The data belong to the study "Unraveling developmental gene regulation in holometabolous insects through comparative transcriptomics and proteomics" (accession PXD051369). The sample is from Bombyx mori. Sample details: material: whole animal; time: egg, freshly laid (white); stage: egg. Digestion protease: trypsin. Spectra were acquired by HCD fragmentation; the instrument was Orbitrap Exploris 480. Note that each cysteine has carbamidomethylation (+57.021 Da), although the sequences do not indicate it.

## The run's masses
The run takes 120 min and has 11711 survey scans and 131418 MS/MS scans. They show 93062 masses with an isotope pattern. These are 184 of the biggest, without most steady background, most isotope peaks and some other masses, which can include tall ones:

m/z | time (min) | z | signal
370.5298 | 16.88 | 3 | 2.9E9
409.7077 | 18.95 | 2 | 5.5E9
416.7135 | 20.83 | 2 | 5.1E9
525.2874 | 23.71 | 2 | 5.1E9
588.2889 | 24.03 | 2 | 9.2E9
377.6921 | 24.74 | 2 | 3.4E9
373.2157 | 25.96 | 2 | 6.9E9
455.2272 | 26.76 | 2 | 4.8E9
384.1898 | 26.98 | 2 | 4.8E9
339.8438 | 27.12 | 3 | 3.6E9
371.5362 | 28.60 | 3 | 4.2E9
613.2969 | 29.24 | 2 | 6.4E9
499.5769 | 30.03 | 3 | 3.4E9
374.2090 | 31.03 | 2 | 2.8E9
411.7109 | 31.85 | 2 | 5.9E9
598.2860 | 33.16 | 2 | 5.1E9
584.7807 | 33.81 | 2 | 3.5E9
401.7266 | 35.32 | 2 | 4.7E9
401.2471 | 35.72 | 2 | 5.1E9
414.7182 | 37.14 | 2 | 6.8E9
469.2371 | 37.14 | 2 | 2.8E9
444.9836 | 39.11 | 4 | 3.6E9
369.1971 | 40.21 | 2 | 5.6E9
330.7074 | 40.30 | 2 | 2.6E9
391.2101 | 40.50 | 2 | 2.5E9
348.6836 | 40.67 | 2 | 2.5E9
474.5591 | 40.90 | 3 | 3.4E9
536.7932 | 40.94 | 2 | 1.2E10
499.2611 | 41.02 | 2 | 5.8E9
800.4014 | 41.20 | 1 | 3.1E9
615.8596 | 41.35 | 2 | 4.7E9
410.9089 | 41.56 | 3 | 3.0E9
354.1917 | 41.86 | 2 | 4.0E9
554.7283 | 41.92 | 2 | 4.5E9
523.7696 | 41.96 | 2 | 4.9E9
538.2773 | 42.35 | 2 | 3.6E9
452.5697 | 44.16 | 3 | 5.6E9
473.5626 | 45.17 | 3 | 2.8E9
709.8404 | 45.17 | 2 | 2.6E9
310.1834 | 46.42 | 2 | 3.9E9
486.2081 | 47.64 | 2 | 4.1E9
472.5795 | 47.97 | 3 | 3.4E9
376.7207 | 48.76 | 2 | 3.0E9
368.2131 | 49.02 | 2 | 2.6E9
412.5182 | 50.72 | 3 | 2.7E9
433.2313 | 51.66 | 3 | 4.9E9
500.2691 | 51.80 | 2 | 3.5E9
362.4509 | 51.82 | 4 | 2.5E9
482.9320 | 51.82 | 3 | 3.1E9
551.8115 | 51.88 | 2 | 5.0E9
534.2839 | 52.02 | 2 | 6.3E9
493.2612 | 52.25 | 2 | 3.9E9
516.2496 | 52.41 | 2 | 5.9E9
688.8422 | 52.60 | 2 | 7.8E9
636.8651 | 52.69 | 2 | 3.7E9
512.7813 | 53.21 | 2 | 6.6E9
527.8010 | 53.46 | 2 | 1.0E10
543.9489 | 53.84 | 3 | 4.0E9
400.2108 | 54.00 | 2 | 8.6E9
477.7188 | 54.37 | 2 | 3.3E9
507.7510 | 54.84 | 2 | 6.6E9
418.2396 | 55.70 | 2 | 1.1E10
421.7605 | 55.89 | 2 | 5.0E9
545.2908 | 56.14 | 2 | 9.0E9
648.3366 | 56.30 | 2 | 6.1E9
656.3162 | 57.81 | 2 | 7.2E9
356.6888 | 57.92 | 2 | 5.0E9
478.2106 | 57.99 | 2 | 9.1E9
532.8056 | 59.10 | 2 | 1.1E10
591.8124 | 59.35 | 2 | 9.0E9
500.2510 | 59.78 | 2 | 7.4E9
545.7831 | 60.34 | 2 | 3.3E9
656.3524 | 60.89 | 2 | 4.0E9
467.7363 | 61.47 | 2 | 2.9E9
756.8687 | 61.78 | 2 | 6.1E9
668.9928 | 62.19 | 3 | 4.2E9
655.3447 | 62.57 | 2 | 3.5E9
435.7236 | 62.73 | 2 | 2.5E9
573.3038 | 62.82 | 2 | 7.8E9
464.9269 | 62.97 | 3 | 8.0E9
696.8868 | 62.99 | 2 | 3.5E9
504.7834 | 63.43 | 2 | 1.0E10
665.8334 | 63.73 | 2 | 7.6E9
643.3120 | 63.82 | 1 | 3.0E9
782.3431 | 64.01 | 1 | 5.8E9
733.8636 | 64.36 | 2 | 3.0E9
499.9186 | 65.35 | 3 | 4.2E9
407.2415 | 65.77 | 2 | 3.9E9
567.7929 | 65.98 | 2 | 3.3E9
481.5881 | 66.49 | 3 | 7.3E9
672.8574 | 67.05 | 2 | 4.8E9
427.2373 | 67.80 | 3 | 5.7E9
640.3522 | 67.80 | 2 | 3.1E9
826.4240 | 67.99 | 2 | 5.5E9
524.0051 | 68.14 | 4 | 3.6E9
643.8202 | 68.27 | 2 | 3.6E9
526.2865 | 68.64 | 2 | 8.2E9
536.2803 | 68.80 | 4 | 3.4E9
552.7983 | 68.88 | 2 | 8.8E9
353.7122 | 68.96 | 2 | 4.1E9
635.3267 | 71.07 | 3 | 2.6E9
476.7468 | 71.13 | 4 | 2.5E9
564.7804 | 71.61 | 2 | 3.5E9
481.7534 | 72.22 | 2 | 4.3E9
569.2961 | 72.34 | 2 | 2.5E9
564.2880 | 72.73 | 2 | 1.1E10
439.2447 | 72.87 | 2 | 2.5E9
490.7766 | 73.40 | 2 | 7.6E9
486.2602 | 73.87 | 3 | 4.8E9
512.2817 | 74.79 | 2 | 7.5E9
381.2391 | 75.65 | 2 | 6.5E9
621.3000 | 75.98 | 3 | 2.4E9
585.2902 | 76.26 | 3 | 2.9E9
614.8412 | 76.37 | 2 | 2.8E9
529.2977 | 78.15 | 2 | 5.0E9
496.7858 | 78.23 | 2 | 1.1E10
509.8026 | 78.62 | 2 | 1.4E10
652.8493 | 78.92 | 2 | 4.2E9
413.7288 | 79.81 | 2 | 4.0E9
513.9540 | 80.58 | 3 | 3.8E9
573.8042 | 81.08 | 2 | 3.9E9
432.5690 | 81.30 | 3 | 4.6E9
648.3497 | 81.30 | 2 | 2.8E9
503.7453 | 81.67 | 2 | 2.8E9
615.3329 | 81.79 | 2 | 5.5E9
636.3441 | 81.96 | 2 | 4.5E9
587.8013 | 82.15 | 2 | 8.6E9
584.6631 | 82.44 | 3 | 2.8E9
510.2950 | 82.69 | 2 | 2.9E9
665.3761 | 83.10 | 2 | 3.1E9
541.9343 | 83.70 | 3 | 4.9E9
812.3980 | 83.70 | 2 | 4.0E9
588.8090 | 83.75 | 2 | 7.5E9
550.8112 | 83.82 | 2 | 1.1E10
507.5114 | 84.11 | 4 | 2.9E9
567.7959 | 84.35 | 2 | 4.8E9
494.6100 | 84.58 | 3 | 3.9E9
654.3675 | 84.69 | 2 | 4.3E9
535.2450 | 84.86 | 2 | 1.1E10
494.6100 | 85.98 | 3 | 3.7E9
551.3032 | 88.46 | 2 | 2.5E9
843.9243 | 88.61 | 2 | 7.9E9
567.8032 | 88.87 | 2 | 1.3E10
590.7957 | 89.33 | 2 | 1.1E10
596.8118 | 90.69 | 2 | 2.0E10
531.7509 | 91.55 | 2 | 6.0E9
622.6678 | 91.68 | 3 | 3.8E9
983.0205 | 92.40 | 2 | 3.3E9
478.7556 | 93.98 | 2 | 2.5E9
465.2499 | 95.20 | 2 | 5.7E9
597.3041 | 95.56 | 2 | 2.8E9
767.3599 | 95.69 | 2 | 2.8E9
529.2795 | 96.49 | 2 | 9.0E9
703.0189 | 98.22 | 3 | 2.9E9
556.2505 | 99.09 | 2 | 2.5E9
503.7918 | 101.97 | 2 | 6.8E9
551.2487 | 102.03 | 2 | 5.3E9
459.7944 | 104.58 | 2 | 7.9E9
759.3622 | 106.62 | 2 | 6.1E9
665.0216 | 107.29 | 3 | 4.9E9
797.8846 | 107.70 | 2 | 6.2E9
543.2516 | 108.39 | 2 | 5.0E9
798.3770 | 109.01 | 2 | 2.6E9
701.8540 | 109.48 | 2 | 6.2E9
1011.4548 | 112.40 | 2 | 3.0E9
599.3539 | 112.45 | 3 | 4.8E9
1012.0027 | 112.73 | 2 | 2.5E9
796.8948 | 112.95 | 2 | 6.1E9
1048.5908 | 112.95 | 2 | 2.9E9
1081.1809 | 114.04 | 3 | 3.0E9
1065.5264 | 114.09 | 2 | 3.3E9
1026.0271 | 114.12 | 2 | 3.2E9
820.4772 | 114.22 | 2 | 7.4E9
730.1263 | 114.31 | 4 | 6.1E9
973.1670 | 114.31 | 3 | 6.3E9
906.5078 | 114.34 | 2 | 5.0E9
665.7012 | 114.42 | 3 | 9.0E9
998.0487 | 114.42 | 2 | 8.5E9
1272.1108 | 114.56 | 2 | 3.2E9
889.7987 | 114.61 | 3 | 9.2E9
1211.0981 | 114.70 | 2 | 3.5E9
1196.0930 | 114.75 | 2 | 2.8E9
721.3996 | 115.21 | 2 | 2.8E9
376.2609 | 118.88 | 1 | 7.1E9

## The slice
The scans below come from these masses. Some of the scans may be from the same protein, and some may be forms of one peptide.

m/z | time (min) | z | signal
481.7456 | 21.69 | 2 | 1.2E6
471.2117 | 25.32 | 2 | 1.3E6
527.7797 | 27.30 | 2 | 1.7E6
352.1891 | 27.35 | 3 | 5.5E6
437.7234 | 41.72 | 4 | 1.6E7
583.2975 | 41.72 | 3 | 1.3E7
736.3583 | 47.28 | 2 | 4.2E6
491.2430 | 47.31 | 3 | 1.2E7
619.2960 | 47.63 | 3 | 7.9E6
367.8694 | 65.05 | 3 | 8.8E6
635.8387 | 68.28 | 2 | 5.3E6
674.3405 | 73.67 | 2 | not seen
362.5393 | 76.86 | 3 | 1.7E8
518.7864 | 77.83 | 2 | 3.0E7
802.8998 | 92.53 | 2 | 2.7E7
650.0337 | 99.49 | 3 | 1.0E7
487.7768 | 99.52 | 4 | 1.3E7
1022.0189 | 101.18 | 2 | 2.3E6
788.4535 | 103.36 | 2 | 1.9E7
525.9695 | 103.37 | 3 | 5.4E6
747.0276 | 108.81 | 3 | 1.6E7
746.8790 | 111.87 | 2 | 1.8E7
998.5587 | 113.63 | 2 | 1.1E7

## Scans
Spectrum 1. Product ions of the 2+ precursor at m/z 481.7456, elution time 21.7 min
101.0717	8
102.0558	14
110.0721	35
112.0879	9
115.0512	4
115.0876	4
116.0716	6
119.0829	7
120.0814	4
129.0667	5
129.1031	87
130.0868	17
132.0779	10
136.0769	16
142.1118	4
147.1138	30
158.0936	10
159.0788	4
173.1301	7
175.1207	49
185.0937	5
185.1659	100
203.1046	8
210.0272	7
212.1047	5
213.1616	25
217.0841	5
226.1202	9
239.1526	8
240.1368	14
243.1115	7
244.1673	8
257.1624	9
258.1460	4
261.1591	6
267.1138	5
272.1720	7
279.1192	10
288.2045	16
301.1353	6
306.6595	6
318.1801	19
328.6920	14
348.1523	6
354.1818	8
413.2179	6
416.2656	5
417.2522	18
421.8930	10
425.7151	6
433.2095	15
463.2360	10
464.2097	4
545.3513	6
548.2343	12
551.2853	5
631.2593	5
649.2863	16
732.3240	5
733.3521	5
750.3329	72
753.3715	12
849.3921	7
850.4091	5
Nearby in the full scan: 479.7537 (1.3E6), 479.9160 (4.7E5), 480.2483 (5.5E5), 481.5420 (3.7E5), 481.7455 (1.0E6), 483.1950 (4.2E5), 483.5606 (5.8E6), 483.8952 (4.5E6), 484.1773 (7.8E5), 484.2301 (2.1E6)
Candidate: LVTTDDGNK (99%)
What each peak is:
147.11 → y1 +K
261.16 → y2 +N
318.18 → y3 +G
433.21 → y4 +D
548.23 → y5 +D
649.29 → y6 +T
750.33 → y7 +T
849.39 → y8 +V
213.16 → b2 +LV
129.10 → y1-18
130.09 → y1-17
732.32 → y7-18
185.17 → a2

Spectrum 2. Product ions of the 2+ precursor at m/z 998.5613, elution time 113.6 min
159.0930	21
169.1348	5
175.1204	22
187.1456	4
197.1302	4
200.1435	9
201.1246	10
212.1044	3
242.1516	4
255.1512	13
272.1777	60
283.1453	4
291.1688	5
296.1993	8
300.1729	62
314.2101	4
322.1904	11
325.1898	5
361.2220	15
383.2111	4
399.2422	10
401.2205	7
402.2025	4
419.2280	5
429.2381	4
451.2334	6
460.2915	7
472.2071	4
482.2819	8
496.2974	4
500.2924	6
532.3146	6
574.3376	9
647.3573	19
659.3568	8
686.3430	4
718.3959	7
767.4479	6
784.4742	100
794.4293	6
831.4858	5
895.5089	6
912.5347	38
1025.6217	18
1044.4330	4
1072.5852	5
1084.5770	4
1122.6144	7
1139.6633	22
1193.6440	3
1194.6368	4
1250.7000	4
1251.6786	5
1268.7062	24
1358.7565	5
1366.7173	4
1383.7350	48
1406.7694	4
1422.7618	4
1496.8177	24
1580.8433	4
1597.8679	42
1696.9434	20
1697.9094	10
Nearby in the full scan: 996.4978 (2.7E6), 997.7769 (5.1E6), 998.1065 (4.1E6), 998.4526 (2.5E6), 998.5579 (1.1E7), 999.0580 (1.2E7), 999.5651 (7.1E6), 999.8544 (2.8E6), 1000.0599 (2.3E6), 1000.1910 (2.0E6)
Candidate: WLVTLDENLQPLNVSVR (90%)
What each peak is:
175.12 → y1 +R
361.22 → y3 +SV
460.29 → y4 +V
574.34 → y5 +N
784.47 → y7 +PL
912.53 → y8 +Q
1025.62 → y9 +L
1139.66 → y10 +N
1268.71 → y11 +E
1383.74 → y12 +D
1496.82 → y13 +L
1597.87 → y14 +T
1696.94 → y15 +V
300.17 → b2 +WL
399.24 → b3 +V
500.29 → b4 +T
1084.58 → b9
767.45 → y7-17
895.51 → y8-17
1250.70 → y11-18
1251.68 → y11-17
1366.72 → y12-17
1580.84 → y14-17
482.28 → b4-18
272.18 → a2
201.12 → internal VT
242.15 → internal LQ
296.20 → internal LVT-18
314.21 → internal LVT
325.19 → internal PLN
429.24 → internal VTLD
472.21 → internal LDEN
159.09 → immonium W

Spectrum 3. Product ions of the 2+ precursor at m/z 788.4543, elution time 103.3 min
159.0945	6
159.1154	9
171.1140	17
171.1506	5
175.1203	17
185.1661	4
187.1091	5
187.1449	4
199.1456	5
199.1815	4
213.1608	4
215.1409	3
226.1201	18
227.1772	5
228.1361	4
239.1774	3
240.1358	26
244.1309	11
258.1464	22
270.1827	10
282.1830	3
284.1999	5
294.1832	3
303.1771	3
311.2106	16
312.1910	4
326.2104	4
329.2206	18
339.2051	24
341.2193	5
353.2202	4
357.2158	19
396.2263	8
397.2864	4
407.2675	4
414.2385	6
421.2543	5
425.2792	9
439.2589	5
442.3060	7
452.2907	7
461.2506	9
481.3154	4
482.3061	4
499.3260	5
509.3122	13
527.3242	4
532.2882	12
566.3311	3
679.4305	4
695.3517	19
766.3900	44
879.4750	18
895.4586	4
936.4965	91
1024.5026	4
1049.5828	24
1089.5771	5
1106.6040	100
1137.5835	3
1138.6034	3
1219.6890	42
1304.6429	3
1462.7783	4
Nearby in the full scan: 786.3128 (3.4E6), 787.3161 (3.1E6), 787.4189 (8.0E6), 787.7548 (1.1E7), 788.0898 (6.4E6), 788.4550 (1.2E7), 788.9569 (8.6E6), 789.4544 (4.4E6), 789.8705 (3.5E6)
Candidate: IGSVLGLGIAYAGTQR (99%)
What each peak is:
175.12 → y1 +R
303.18 → y2 +Q
461.25 → y4 +GT
532.29 → y5 +A
695.35 → y6 +Y
766.39 → y7 +A
879.48 → y8 +I
936.50 → y9 +G
1049.58 → y10 +L
1106.60 → y11 +G
1219.69 → y12 +L
171.11 → b2 +IG
258.15 → b3 +S
357.22 → b4 +V
527.32 → b6 +LG
1089.58 → y11-17
240.14 → b3-18
339.21 → b4-18
452.29 → b5-18
509.31 → b6-18
329.22 → a4
499.33 → a6
159.12 → internal SV-28
185.17 → internal VL-28
187.11 → internal SV
213.16 → internal VL
226.12 → internal GSV-18
228.14 → internal GLG
244.13 → internal GSV
270.18 → internal VLG
284.20 → internal LGL
341.22 → internal LGLG

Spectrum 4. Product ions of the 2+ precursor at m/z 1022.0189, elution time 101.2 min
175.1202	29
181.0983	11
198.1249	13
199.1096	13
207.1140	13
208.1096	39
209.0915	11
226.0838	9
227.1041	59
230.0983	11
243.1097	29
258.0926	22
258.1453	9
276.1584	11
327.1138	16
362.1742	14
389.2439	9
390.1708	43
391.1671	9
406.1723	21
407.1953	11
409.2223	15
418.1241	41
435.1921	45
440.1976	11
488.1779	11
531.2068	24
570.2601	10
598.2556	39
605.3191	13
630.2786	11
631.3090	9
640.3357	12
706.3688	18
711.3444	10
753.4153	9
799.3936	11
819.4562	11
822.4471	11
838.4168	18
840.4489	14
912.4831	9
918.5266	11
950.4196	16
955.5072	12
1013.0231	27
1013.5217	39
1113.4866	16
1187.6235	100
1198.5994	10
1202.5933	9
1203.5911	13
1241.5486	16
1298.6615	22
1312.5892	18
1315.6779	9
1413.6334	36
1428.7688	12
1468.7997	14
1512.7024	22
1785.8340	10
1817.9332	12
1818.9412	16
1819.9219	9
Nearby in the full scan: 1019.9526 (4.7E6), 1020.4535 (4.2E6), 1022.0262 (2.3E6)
Candidate: QPPEYLQPGDVLTSEIEK (99%)
What each peak is:
276.16 → y2 +EK
389.24 → y3 +I
605.32 → y5 +SE
706.37 → y6 +T
819.46 → y7 +L
918.53 → y8 +V
1187.62 → y11 +PGD
1315.68 → y12 +Q
1428.77 → y13 +L
1817.93 → y16 +PEY
258.15 → y2-18
1298.66 → y12-17
208.11 → b2-18
209.09 → b2-17
435.19 → b4-17
598.26 → b5-17
711.34 → b6-17
838.42 → b7-18
198.12 → a2
1013.02 → prec-18(2+)
1013.52 → prec-17(2+)
390.17 → internal PEY
1818.94 → y16 iso1

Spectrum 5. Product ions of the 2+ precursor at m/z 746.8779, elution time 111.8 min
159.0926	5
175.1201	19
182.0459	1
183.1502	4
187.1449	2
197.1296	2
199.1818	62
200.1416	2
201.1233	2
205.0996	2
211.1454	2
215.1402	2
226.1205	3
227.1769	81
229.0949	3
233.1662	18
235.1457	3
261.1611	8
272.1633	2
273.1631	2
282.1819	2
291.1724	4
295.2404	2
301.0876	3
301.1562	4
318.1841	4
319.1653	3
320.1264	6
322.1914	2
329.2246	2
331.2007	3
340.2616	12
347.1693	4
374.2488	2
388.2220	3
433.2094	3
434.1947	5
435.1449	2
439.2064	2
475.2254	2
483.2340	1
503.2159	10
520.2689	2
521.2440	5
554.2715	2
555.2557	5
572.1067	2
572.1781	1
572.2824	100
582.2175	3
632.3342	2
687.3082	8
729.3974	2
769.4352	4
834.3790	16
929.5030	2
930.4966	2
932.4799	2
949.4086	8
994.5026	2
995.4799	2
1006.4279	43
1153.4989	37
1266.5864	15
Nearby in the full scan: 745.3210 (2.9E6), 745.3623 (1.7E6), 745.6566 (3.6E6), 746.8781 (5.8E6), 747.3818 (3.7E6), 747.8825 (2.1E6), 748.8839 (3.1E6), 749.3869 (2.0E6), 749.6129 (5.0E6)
Candidate: LLLFGDFDPQGDR (99%)
What each peak is:
175.12 → y1 +R
347.17 → y3 +GD
475.23 → y4 +Q
572.28 → y5 +P
687.31 → y6 +D
834.38 → y7 +F
949.41 → y8 +D
1006.43 → y9 +G
1153.50 → y10 +F
1266.59 → y11 +L
227.18 → b2 +LL
340.26 → b3 +L
554.27 → y5-18
555.26 → y5-17
199.18 → a2
205.10 → internal FG
226.12 → internal PQ
233.17 → internal LF-28
261.16 → internal LF
318.18 → internal LFG
320.13 → internal FGD
374.25 → internal LLF
433.21 → internal LFGD

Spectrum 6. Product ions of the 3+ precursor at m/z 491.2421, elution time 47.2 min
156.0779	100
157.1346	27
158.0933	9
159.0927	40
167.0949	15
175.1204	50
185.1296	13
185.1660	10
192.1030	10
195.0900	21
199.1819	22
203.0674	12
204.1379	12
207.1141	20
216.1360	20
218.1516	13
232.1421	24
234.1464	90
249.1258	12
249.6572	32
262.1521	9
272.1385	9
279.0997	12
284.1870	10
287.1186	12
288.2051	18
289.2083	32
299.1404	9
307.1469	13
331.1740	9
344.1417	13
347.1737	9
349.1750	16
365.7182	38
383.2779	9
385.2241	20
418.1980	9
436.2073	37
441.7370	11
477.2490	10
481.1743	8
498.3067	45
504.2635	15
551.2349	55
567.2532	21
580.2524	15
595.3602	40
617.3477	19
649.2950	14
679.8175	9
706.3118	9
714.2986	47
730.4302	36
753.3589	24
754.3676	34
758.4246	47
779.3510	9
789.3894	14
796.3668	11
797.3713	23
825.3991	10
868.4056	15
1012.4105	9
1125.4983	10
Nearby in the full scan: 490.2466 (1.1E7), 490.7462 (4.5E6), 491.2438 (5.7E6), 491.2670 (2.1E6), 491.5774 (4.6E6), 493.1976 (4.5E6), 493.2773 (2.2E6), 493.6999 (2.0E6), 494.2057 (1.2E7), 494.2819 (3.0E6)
Candidate: IIRDPYYDSDSK (99%)
What each peak is:
234.15 → y2 +SK
349.18 → y3 +D
436.21 → y4 +S
551.23 → y5 +D
714.30 → y6 +Y
679.82 → y11(2+)
383.28 → b3 +IIR
498.31 → b4 +D
249.66 → b4(2+)
595.36 → b5 +P
758.42 → b6 +Y
216.14 → y2-18
418.20 → y4-18
199.18 → a2
730.43 → a6
385.22 → internal IRD

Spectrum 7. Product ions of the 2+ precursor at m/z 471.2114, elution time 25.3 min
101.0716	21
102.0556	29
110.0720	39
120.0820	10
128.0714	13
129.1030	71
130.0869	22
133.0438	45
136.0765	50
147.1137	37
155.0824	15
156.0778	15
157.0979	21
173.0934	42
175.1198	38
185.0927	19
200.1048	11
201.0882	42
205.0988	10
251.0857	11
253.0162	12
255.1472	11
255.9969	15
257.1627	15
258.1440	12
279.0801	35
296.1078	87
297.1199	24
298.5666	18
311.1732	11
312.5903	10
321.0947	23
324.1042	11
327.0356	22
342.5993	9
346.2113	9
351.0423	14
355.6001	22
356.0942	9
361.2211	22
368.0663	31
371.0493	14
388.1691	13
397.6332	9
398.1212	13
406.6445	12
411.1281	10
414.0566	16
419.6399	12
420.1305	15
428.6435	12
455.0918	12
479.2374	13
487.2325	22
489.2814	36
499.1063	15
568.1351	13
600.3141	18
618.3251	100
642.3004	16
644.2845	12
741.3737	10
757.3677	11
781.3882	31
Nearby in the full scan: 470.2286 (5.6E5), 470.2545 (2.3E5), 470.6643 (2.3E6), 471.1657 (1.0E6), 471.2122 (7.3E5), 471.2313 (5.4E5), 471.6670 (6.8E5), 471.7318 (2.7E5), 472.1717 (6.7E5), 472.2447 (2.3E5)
Candidate: CYEQSVR (99%)
What each peak is:
175.12 → y1 +R
361.22 → y3 +SV
489.28 → y4 +Q
618.33 → y5 +E
781.39 → y6 +Y
324.10 → b2 +CY
257.16 → y2-17
600.31 → y5-18
133.04 → a1
296.11 → a2
101.07 → immonium Q
102.06 → immonium E
136.08 → immonium Y

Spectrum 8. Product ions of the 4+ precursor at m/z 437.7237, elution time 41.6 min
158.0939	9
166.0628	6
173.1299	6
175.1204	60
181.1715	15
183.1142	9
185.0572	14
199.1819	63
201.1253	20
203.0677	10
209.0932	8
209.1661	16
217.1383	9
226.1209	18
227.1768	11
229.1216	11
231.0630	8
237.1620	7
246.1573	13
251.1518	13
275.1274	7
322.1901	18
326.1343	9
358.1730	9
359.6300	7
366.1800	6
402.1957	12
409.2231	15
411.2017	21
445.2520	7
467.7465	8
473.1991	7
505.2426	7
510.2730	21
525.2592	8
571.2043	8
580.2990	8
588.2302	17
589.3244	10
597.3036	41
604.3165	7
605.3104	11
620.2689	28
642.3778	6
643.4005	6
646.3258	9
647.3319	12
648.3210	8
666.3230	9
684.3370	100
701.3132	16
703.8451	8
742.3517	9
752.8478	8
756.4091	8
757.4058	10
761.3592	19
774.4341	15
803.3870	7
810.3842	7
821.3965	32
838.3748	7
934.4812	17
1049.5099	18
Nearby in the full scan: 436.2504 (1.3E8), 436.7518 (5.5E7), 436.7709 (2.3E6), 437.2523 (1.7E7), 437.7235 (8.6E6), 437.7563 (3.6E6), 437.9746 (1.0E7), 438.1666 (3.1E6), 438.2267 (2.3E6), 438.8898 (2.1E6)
Candidate: LIDDNKDLHSSTYAR (99%)
What each peak is:
175.12 → y1 +R
246.16 → y2 +A
409.22 → y3 +Y
510.27 → y4 +T
597.30 → y5 +S
684.34 → y6 +S
821.40 → y7 +H
411.20 → y7(2+)
934.48 → y8 +L
467.75 → y8(2+)
1049.51 → y9 +D
525.26 → y9(2+)
646.33 → y11(2+) +NK
703.85 → y12(2+) +D
761.36 → y13(2+) +D
227.18 → b2 +LI
158.09 → y1-17
666.32 → y6-18
803.39 → y7-18
402.20 → y7-18(2+)
580.30 → y10-18(2+)
752.85 → y13-17(2+)
209.17 → b2-18
199.18 → a2
201.13 → internal ID-28
203.07 → internal DD-28
229.12 → internal ID
231.06 → internal DD
251.15 → internal LH
358.17 → internal DNK
366.18 → internal DLH
473.20 → internal DDNK

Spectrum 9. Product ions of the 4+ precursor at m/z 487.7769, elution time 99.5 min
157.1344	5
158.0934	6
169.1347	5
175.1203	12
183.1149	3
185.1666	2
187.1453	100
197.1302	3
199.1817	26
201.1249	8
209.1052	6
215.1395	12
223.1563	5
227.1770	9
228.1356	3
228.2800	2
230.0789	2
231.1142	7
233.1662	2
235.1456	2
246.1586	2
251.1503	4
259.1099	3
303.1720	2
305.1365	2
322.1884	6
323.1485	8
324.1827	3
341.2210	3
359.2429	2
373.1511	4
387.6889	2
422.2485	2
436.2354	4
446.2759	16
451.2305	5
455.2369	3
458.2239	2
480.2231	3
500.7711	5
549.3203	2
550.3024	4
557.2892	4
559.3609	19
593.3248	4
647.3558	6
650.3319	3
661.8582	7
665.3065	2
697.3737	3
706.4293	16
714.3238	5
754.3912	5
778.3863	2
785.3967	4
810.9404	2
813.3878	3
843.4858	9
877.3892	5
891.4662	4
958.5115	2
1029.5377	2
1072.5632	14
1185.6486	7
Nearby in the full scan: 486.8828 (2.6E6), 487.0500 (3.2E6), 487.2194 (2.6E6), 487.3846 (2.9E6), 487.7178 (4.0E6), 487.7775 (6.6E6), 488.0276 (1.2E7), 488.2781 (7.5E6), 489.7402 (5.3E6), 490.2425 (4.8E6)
Candidate: TILLNAHINDHFLSLAR (99%)
What each peak is:
175.12 → y1 +R
246.16 → y2 +A
359.24 → y3 +L
446.28 → y4 +S
559.36 → y5 +L
706.43 → y6 +F
843.49 → y7 +H
422.25 → y7(2+)
958.51 → y8 +D
1072.56 → y9 +N
1185.65 → y10 +I
593.32 → y10(2+)
661.86 → y11(2+) +H
697.37 → y12(2+) +A
754.39 → y13(2+) +N
810.94 → y14(2+) +L
215.14 → b2 +TI
158.09 → y1-17
197.13 → b2-18
187.15 → a2
183.11 → internal LS-18
199.18 → internal IL-28
201.12 → internal LS
209.11 → internal AH
223.16 → internal HI-28
227.18 → internal IL
228.14 → internal LN
230.08 → internal ND
251.15 → internal HI
322.19 → internal AHI
323.15 → internal NAH
341.22 → internal LLN
436.24 → internal LNAH
480.22 → internal HIND

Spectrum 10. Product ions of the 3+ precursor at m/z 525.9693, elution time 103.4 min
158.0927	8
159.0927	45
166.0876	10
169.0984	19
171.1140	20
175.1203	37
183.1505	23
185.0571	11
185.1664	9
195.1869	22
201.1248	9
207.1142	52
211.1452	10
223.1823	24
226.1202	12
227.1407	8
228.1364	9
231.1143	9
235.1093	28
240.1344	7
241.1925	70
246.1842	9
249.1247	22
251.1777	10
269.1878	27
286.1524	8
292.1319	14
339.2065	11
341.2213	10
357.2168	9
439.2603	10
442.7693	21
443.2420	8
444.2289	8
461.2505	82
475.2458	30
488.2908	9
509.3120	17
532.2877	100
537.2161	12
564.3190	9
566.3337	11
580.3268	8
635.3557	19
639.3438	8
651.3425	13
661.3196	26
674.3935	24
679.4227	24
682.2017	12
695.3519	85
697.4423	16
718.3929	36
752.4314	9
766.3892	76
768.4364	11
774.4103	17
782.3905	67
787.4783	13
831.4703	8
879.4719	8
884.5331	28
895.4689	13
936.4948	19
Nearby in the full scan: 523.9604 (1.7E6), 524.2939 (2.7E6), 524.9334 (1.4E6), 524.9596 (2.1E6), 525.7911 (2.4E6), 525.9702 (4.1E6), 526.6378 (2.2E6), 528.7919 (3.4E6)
The same neutral mass as scan 3, at another charge and at about the same time. The peaks in common include scan 3's b4, y1, y4, y5, y6, y7, y8 and y9.
Candidate: IGSVLGLGIAYAGTQR (99%)
What each peak is:
175.12 → y1 +R
461.25 → y4 +GTQ
532.29 → y5 +A
695.35 → y6 +Y
766.39 → y7 +A
879.47 → y8 +I
936.49 → y9 +G
171.11 → b2 +IG
357.22 → b4 +SV
158.09 → y1-17
286.15 → y2-17
443.24 → y4-18
240.13 → b3-18
339.21 → b4-18
509.31 → b6-18
679.42 → b8-18
228.14 → internal GLG
292.13 → internal YAG
341.22 → internal LGLG

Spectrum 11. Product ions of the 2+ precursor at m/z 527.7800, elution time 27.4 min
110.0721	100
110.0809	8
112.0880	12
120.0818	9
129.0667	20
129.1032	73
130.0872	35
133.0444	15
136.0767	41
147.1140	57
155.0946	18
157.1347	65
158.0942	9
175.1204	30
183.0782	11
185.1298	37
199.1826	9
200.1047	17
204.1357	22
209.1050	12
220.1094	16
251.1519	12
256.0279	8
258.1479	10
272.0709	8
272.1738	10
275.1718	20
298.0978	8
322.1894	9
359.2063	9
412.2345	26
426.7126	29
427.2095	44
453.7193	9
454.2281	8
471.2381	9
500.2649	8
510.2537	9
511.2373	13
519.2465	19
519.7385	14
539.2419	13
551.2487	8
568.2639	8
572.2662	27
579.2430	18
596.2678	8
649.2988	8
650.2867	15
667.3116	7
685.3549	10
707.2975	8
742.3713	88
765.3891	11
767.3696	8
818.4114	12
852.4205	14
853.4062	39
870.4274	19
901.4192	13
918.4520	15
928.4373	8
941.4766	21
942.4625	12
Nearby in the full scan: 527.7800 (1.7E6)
Candidate: LAQGLCHAGK (99%)
What each peak is:
147.11 → y1 +K
204.14 → y2 +G
275.17 → y3 +A
412.23 → y4 +H
572.27 → y5 +C
685.35 → y6 +L
742.37 → y7 +G
870.43 → y8 +Q
941.48 → y9 +A
471.24 → y9(2+)
185.13 → b2 +LA
129.10 → y1-18
130.09 → y1-17
258.15 → y3-17
853.41 → y8-17
427.21 → y8-17(2+)
157.13 → a2
129.07 → internal AG
200.10 → internal AQ
209.11 → internal HA
298.10 → internal CH
110.07 → immonium H
133.04 → immonium C(cam)

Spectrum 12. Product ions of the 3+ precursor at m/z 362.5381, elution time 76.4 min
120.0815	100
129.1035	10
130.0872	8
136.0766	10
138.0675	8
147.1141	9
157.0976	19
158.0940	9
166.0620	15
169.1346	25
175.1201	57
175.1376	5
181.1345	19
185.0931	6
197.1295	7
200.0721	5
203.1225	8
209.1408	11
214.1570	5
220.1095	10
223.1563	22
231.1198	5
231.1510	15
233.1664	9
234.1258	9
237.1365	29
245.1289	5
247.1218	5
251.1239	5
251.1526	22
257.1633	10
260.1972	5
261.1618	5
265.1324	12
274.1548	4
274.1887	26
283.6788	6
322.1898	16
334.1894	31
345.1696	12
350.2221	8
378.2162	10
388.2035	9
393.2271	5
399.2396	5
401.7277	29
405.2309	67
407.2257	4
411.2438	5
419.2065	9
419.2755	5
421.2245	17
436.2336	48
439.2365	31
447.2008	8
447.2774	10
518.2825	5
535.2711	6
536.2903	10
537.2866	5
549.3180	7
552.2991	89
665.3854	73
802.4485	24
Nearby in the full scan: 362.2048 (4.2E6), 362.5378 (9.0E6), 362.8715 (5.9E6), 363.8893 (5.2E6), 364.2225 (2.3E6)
Candidate: SPVHLFMVR (99%)
What each peak is:
175.12 → y1 +R
274.19 → y2 +V
405.23 → y3 +M
203.12 → y3(2+)
552.30 → y4 +F
665.39 → y5 +L
802.45 → y6 +H
401.73 → y6(2+)
185.09 → b2 +SP
421.22 → b4 +VH
158.09 → y1-17
257.16 → y2-17
388.20 → y3-17
535.27 → y4-17
157.10 → a2
393.23 → a4
169.13 → internal PV-28
197.13 → internal PV
209.14 → internal VH-28
223.16 → internal HL-28
231.12 → internal MV
233.17 → internal LF-28
237.14 → internal VH
251.15 → internal HL
261.16 → internal LF
334.19 → internal PVH
350.22 → internal VHL
447.28 → internal PVHL
120.08 → immonium F
Probable second peptide in the scan: KYFPLNFR [z=3] - y2 322.19, y3 436.23, b3 439.24, b4 536.29, y4 549.32

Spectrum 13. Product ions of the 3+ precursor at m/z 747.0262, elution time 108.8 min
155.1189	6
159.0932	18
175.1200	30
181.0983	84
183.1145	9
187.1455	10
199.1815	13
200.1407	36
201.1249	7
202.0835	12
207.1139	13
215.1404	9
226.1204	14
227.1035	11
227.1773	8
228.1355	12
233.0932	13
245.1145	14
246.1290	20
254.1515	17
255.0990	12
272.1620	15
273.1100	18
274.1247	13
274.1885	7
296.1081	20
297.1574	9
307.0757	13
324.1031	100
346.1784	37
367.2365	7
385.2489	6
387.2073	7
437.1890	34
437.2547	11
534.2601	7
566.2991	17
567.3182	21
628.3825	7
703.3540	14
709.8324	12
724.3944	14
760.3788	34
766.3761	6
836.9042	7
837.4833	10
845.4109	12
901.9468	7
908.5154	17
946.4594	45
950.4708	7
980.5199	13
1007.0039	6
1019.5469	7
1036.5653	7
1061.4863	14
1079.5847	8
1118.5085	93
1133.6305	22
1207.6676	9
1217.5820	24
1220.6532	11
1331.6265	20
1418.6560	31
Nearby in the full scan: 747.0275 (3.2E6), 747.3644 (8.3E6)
Candidate: YCLLGTLSNVGDWGHEYVR (99%)
What each peak is:
175.12 → y1 +R
274.19 → y2 +V
437.25 → y3 +Y
566.30 → y4 +E
703.35 → y5 +H
760.38 → y6 +G
946.46 → y7 +W
1061.49 → y8 +D
1118.51 → y9 +G
1217.58 → y10 +V
1331.63 → y11 +N
1418.66 → y12 +S
709.83 → y12(2+)
766.38 → y13(2+) +L
845.41 → y15(2+) +GT
901.95 → y16(2+) +L
324.10 → b2 +YC
437.19 → b3 +L
836.90 → y15-17(2+)
296.11 → a2
183.11 → internal LS-18
187.15 → internal TL-28
199.18 → internal LL-28
201.12 → internal LS
202.08 → internal SN
215.14 → internal TL
227.18 → internal LL
246.13 → internal CL-28
254.15 → internal LGT-18
272.16 → internal LGT
274.12 → internal CL
385.25 → internal LLGT
387.21 → internal CLL
159.09 → immonium W

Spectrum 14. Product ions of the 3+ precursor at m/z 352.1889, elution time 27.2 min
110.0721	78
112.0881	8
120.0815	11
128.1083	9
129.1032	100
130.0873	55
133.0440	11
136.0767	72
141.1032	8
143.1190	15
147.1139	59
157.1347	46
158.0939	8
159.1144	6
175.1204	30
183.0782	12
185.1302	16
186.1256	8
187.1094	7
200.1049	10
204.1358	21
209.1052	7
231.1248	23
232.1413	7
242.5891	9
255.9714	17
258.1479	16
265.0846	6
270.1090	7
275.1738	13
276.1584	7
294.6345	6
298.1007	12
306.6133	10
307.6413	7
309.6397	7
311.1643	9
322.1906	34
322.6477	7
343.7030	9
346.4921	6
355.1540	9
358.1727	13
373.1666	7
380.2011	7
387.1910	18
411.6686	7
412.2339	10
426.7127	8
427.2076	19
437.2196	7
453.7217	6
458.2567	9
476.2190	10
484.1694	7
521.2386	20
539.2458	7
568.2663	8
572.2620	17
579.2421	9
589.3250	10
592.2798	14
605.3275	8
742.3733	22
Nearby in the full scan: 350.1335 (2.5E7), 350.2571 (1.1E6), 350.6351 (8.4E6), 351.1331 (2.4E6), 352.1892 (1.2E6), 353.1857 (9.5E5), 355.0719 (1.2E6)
Same neutral mass as scan 11, in a different charge state and at about the same time. The peaks in common include that scan's b2, y1, y2, y3, y4, y5 and y7.
Candidate: LAQGLCHAGK (99%)
What each peak is:
147.11 → y1 +K
204.14 → y2 +G
275.17 → y3 +A
412.23 → y4 +H
572.26 → y5 +C
742.37 → y7 +GL
185.13 → b2 +LA
129.10 → y1-18
130.09 → y1-17
186.13 → y2-18
187.11 → y2-17
258.15 → y3-17
427.21 → y8-17(2+)
157.13 → a2
110.07 → immonium H
133.04 → immonium C(cam)

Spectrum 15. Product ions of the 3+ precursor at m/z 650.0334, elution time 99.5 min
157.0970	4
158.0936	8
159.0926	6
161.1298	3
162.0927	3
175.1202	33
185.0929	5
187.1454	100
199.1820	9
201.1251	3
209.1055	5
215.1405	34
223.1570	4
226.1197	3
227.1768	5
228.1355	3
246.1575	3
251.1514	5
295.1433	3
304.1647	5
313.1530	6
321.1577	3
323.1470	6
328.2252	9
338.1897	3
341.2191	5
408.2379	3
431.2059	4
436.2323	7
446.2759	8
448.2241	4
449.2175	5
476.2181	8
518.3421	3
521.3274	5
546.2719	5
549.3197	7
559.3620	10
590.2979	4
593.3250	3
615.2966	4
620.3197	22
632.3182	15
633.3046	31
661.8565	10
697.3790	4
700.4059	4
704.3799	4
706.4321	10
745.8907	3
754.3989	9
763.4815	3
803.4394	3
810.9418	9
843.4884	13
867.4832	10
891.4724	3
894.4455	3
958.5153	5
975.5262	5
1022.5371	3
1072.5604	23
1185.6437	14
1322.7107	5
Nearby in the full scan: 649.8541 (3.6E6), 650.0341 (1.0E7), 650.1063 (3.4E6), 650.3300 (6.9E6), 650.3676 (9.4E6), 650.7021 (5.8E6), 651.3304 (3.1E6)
Same neutral mass as scan 9, at another charge and at about the same time. Shared peaks include that scan's y8, y9, y10, y10(2+), y11(2+), y12(2+), y13(2+) and y14(2+).
Candidate: TILLNAHINDHFLSLAR (99%)
What each peak is:
175.12 → y1 +R
246.16 → y2 +A
446.28 → y4 +SL
559.36 → y5 +L
706.43 → y6 +F
843.49 → y7 +H
958.52 → y8 +D
1072.56 → y9 +N
1185.64 → y10 +I
593.33 → y10(2+)
1322.71 → y11 +H
661.86 → y11(2+)
697.38 → y12(2+) +A
754.40 → y13(2+) +N
810.94 → y14(2+) +L
867.48 → y15(2+) +L
215.14 → b2 +TI
328.23 → b3 +L
158.09 → y1-17
745.89 → y13-17(2+)
187.15 → a2
199.18 → internal IL-28
201.13 → internal LS
209.11 → internal AH
223.16 → internal HI-28
227.18 → internal IL
228.14 → internal LN
251.15 → internal HI
323.15 → internal NAH
341.22 → internal LLN
436.23 → internal LNAH

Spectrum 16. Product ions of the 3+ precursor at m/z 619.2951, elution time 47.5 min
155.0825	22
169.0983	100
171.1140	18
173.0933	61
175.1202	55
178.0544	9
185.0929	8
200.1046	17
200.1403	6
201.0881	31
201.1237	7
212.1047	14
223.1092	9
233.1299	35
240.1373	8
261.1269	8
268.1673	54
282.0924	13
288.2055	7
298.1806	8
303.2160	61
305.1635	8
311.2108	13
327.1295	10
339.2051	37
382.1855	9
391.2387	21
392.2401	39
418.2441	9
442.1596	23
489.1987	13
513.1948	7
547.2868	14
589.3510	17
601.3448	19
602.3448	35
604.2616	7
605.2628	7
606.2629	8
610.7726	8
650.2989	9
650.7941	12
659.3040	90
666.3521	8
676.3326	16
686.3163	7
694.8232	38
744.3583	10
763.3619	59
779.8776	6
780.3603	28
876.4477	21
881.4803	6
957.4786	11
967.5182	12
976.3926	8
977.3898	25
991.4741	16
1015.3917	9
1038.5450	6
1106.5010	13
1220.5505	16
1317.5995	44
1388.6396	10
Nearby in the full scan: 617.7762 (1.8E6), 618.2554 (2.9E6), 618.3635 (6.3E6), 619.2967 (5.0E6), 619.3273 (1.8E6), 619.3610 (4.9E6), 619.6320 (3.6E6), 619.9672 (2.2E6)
Candidate: AEPAVAPNDDLSEEDKR (99%)
What each peak is:
175.12 → y1 +R
303.22 → y2 +K
418.24 → y3 +D
547.29 → y4 +E
676.33 → y5 +E
763.36 → y6 +S
382.19 → y6(2+)
876.45 → y7 +L
991.47 → y8 +D
1106.50 → y9 +D
1220.55 → y10 +N
610.77 → y10(2+)
1317.60 → y11 +P
659.30 → y11(2+)
1388.64 → y12 +A
694.82 → y12(2+)
744.36 → y13(2+) +V
779.88 → y14(2+) +A
201.09 → b2 +AE
650.30 → y11-18(2+)
650.79 → y11-17(2+)
686.32 → y12-17(2+)
173.09 → a2
169.10 → internal PA
171.11 → internal AV
201.12 → internal LS
212.10 → internal PN
268.17 → internal PAV
327.13 → internal PND
339.21 → internal PAVA
442.16 → internal PNDD

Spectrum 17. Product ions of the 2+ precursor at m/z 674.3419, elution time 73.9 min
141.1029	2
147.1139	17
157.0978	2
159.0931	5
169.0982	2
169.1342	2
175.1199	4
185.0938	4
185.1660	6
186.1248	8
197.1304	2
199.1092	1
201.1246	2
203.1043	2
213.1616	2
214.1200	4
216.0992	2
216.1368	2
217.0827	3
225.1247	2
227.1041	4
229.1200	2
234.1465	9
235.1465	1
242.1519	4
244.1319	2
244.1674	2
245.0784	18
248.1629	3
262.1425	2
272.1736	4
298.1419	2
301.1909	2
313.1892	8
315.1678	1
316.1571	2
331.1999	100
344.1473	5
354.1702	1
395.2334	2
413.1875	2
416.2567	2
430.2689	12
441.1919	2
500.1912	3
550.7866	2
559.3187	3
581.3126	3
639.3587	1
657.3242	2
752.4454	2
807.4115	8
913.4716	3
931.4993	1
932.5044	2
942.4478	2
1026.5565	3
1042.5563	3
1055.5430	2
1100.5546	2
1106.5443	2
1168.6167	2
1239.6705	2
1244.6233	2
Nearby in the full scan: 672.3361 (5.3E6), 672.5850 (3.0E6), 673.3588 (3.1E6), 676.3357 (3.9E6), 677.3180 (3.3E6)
Candidate: unknown

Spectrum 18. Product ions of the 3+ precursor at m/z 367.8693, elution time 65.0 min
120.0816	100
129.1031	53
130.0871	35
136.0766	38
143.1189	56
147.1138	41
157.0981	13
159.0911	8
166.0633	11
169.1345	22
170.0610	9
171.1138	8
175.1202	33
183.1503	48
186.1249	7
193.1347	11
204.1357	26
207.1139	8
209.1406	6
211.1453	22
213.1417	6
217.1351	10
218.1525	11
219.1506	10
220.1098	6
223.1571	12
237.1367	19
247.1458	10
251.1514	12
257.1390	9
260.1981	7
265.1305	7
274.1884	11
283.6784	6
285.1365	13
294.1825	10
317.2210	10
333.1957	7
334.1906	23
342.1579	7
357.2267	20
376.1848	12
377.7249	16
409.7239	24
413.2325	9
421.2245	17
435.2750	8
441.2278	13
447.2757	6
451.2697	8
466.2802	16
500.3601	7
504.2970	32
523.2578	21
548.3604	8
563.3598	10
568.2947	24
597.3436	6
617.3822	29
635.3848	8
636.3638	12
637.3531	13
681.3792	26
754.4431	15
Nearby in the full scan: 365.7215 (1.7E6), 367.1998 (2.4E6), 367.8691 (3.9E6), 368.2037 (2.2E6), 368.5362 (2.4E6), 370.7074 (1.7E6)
Compared with scan 12, this peptide measures about 15.99 Da heavier. The peaks in common include scan 12's b4, y1 and y2. Moved by the same mass, divided by the ion's charge: scan 12's y4 to 568.29, y6(2+) to 409.72.
Candidate: SPVHLFM(ox)VR (99%)
What each peak is:
175.12 → y1 +R
274.19 → y2 +V
568.29 → y4 +FM(ox)
409.72 → y6(2+) +HL
421.22 → b4
681.38 → b6 +LF
357.23 → y3-64
504.30 → y4-64
617.38 → y5-64
754.44 → y6-64
377.72 → y6-64(2+)
157.10 → a2
334.19 → internal PVH
447.28 → internal PVHL
120.08 → immonium F

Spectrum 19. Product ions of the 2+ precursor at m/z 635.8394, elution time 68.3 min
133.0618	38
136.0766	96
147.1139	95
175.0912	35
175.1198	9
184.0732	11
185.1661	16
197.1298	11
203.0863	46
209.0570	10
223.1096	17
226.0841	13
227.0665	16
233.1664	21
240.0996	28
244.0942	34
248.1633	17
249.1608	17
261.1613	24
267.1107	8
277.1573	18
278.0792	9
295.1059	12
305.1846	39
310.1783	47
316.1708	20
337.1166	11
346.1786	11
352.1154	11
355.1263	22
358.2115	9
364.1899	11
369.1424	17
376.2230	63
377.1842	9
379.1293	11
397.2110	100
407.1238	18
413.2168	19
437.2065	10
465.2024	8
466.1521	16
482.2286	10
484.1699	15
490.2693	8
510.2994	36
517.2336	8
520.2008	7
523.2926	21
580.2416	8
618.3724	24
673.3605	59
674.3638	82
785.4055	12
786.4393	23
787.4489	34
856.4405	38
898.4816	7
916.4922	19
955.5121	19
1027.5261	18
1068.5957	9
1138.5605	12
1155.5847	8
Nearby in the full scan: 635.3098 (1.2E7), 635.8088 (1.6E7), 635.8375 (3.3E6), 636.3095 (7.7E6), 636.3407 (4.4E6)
Candidate: AMLVAMQLHEK (99%)
What each peak is:
147.11 → y1 +K
413.22 → y3 +HE
785.41 → y6 +MQL
856.44 → y7 +A
955.51 → y8 +V
1068.60 → y9 +L
203.09 → b2 +AM
316.17 → b3 +L
175.09 → a2

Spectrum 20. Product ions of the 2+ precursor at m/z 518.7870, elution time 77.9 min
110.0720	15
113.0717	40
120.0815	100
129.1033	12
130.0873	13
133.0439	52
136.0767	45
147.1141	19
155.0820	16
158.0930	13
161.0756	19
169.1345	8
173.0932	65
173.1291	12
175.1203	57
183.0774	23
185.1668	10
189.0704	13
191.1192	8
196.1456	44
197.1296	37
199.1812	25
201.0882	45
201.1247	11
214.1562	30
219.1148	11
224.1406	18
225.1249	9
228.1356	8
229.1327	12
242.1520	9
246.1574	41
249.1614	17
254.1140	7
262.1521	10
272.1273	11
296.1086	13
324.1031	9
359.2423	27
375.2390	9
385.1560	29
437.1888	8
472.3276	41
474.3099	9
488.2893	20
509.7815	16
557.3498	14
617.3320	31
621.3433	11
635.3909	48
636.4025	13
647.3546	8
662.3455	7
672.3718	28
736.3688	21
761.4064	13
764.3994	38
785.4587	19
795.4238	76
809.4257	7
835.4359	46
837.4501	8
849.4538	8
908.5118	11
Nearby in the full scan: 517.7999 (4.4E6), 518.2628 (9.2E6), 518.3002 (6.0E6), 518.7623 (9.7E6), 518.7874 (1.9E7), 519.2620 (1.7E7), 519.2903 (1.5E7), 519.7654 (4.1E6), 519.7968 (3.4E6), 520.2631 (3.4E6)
Candidate: QLCYLLAR (99%)
What each peak is:
175.12 → y1 +R
246.16 → y2 +A
359.24 → y3 +L
472.33 → y4 +L
635.39 → y5 +Y
795.42 → y6 +C
908.51 → y7 +L
242.15 → b2 +QL
158.09 → y1-17
229.13 → y2-17
224.14 → b2-18
225.12 → b2-17
385.16 → b3-17
214.16 → a2
509.78 → prec-18(2+)
437.19 → internal LCY
133.04 → immonium C(cam)
136.08 → immonium Y

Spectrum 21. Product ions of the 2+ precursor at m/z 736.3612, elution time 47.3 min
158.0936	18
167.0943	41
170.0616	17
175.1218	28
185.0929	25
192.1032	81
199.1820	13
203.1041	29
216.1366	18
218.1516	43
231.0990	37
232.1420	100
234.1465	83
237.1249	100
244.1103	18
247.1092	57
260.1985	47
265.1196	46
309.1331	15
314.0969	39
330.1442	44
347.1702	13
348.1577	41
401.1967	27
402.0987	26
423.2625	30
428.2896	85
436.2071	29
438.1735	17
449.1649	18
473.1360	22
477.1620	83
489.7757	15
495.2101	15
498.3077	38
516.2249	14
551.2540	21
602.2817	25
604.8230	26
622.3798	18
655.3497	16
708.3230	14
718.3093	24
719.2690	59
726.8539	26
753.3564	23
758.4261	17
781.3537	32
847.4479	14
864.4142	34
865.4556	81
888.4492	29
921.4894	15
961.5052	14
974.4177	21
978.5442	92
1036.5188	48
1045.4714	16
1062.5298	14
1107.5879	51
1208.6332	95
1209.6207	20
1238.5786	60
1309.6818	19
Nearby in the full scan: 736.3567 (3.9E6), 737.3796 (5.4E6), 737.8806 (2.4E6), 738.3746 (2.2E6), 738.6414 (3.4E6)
Same neutral mass as scan 6, at another charge and at about the same time. The peaks in common include scan 6's b4, b6, y2 and y4.
Candidate: IIRDPYYDSDSK (90%)
What each peak is:
234.15 → y2 +SK
436.21 → y4 +SD
974.42 → y8
498.31 → b4
758.43 → b6 +PY
921.49 → b7 +Y
1036.52 → b8 +D
1238.58 → b10 +SD
216.14 → y2-18
199.18 → a2

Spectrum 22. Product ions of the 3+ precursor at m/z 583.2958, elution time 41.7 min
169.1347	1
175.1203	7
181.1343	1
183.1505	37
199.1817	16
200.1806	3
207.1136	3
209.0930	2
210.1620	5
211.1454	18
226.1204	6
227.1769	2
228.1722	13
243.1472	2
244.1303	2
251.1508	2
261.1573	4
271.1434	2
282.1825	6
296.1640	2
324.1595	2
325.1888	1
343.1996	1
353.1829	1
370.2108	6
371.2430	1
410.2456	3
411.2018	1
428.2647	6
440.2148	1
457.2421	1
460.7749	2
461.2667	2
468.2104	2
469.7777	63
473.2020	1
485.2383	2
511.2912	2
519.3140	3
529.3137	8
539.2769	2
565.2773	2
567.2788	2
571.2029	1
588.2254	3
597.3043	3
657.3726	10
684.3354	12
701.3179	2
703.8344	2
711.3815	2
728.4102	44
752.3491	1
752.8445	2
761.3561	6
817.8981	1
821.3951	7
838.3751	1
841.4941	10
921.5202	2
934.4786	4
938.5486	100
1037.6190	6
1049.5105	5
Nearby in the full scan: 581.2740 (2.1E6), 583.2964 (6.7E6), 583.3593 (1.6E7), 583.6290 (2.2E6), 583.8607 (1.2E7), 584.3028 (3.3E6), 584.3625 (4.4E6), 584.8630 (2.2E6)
Same neutral mass as scan 8, at another charge and at about the same time. The peaks in common include that scan's y1, y5, y6, y7, y7(2+), y8, y9 and y13(2+).
Candidate: LIDDNKDLHSSTYAR (99%)
What each peak is:
175.12 → y1 +R
597.30 → y5
684.34 → y6 +S
821.40 → y7 +H
411.20 → y7(2+)
934.48 → y8 +L
1049.51 → y9 +D
761.36 → y13(2+)
817.90 → y14(2+) +I
227.18 → b2 +LI
752.35 → y13-18(2+)
752.84 → y13-17(2+)
199.18 → a2

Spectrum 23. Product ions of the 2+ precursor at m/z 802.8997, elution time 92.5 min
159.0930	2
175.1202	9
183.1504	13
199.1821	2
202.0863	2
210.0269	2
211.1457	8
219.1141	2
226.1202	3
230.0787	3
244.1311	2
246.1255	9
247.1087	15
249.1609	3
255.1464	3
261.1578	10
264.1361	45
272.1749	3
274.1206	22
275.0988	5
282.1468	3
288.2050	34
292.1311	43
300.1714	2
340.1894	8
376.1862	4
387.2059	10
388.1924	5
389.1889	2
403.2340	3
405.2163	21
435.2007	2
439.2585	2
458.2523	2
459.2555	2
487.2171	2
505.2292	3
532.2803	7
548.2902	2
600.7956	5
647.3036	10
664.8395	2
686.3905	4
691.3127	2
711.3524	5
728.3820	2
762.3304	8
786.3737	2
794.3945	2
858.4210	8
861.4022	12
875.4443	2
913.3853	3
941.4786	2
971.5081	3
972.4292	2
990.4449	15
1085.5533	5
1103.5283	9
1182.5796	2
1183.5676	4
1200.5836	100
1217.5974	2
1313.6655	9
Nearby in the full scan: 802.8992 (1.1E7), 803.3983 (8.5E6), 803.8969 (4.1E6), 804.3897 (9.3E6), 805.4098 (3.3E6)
Candidate: QYIPLEVDDEDLR (99%)
What each peak is:
175.12 → y1 +R
288.21 → y2 +L
403.23 → y3 +D
532.28 → y4 +E
647.30 → y5 +D
762.33 → y6 +D
861.40 → y7 +V
990.44 → y8 +E
1103.53 → y9 +L
1200.58 → y10 +P
600.80 → y10(2+)
1313.67 → y11 +I
292.13 → b2 +QY
405.22 → b3 +I
972.43 → y8-18
487.22 → y8-17(2+)
1182.58 → y10-18
274.12 → b2-18
387.21 → b3-18
388.19 → b3-17
264.14 → a2
183.15 → internal IP-28
211.15 → internal IP
340.19 → internal PLE
439.26 → internal PLEV

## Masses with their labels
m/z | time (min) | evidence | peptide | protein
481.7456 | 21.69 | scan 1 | LVTTDDGNK | 26S proteasome non-ATPase regulatory subunit 2 (A0A8R1WNQ0)
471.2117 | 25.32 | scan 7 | CYEQSVR | Low molecular weight phosphotyrosine protein phosphatase (Q2F633)
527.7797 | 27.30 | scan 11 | LAQGLCHAGK | 26S proteasome non-ATPase regulatory subunit 2 (A0A8R1WNQ0)
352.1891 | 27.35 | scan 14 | LAQGLCHAGK | 26S proteasome non-ATPase regulatory subunit 2 (A0A8R1WNQ0)
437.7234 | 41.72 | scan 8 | LIDDNKDLHSSTYAR | 26S proteasome non-ATPase regulatory subunit 2 (A0A8R1WNQ0)
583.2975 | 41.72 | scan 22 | LIDDNKDLHSSTYAR | 26S proteasome non-ATPase regulatory subunit 2 (A0A8R1WNQ0)
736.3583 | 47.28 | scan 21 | IIRDPYYDSDSK | Low molecular weight phosphotyrosine protein phosphatase (Q2F633)
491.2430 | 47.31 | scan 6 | IIRDPYYDSDSK | Low molecular weight phosphotyrosine protein phosphatase (Q2F633)
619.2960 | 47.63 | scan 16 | AEPAVAPNDDLSEEDKR | 26S proteasome non-ATPase regulatory subunit 2 (A0A8R1WNQ0)
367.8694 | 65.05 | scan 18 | SPVHLFM(ox)VR | 26S proteasome non-ATPase regulatory subunit 2 (A0A8R1WNQ0)
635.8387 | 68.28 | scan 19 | AMLVAMQLHEK | 26S proteasome non-ATPase regulatory subunit 2 (A0A8R1WNQ0)
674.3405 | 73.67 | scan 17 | unknown | -
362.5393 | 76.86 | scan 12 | SPVHLFMVR | 26S proteasome non-ATPase regulatory subunit 2 (A0A8R1WNQ0)
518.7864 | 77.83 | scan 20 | QLCYLLAR | 26S proteasome non-ATPase regulatory subunit 2 (A0A8R1WNQ0)
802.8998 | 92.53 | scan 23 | QYIPLEVDDEDLR | 26S proteasome non-ATPase regulatory subunit 2 (A0A8R1WNQ0)
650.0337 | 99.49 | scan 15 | TILLNAHINDHFLSLAR | 26S proteasome non-ATPase regulatory subunit 2 (A0A8R1WNQ0)
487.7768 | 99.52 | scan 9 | TILLNAHINDHFLSLAR | 26S proteasome non-ATPase regulatory subunit 2 (A0A8R1WNQ0)
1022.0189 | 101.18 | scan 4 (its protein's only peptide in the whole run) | QPPEYLQPGDVLTSEIEK | Fumarylacetoacetate hydrolase isoform B (Q2F600) (rests on one peptide)
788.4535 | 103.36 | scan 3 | IGSVLGLGIAYAGTQR | 26S proteasome non-ATPase regulatory subunit 2 (A0A8R1WNQ0)
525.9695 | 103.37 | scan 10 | IGSVLGLGIAYAGTQR | 26S proteasome non-ATPase regulatory subunit 2 (A0A8R1WNQ0)
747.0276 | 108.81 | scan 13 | YCLLGTLSNVGDWGHEYVR | 26S proteasome non-ATPase regulatory subunit 2 (A0A8R1WNQ0)
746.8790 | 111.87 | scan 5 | LLLFGDFDPQGDR | Low molecular weight phosphotyrosine protein phosphatase (Q2F633)
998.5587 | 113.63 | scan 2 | WLVTLDENLQPLNVSVR | 26S proteasome non-ATPase regulatory subunit 2 (A0A8R1WNQ0)

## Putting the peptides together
- Scans 1, 2, 3, 8, 9, 10, 11, 12, 13, 14, 15, 16, 18, 19, 20, 22 and 23: 12 peptides of 26S proteasome non-ATPase regulatory subunit 2 (A0A8R1WNQ0). These scans cover residues 15-31, 128-146, 245-255, 273-310, 370-378, 460-475, 523-537, 770-788 and 844-860 of its 927 residues.
- Scans 5, 6, 7 and 21: 3 peptides of Low molecular weight phosphotyrosine protein phosphatase (692857, Q2F633). These scans cover residues 111-135 and 140-146 of its 159 residues.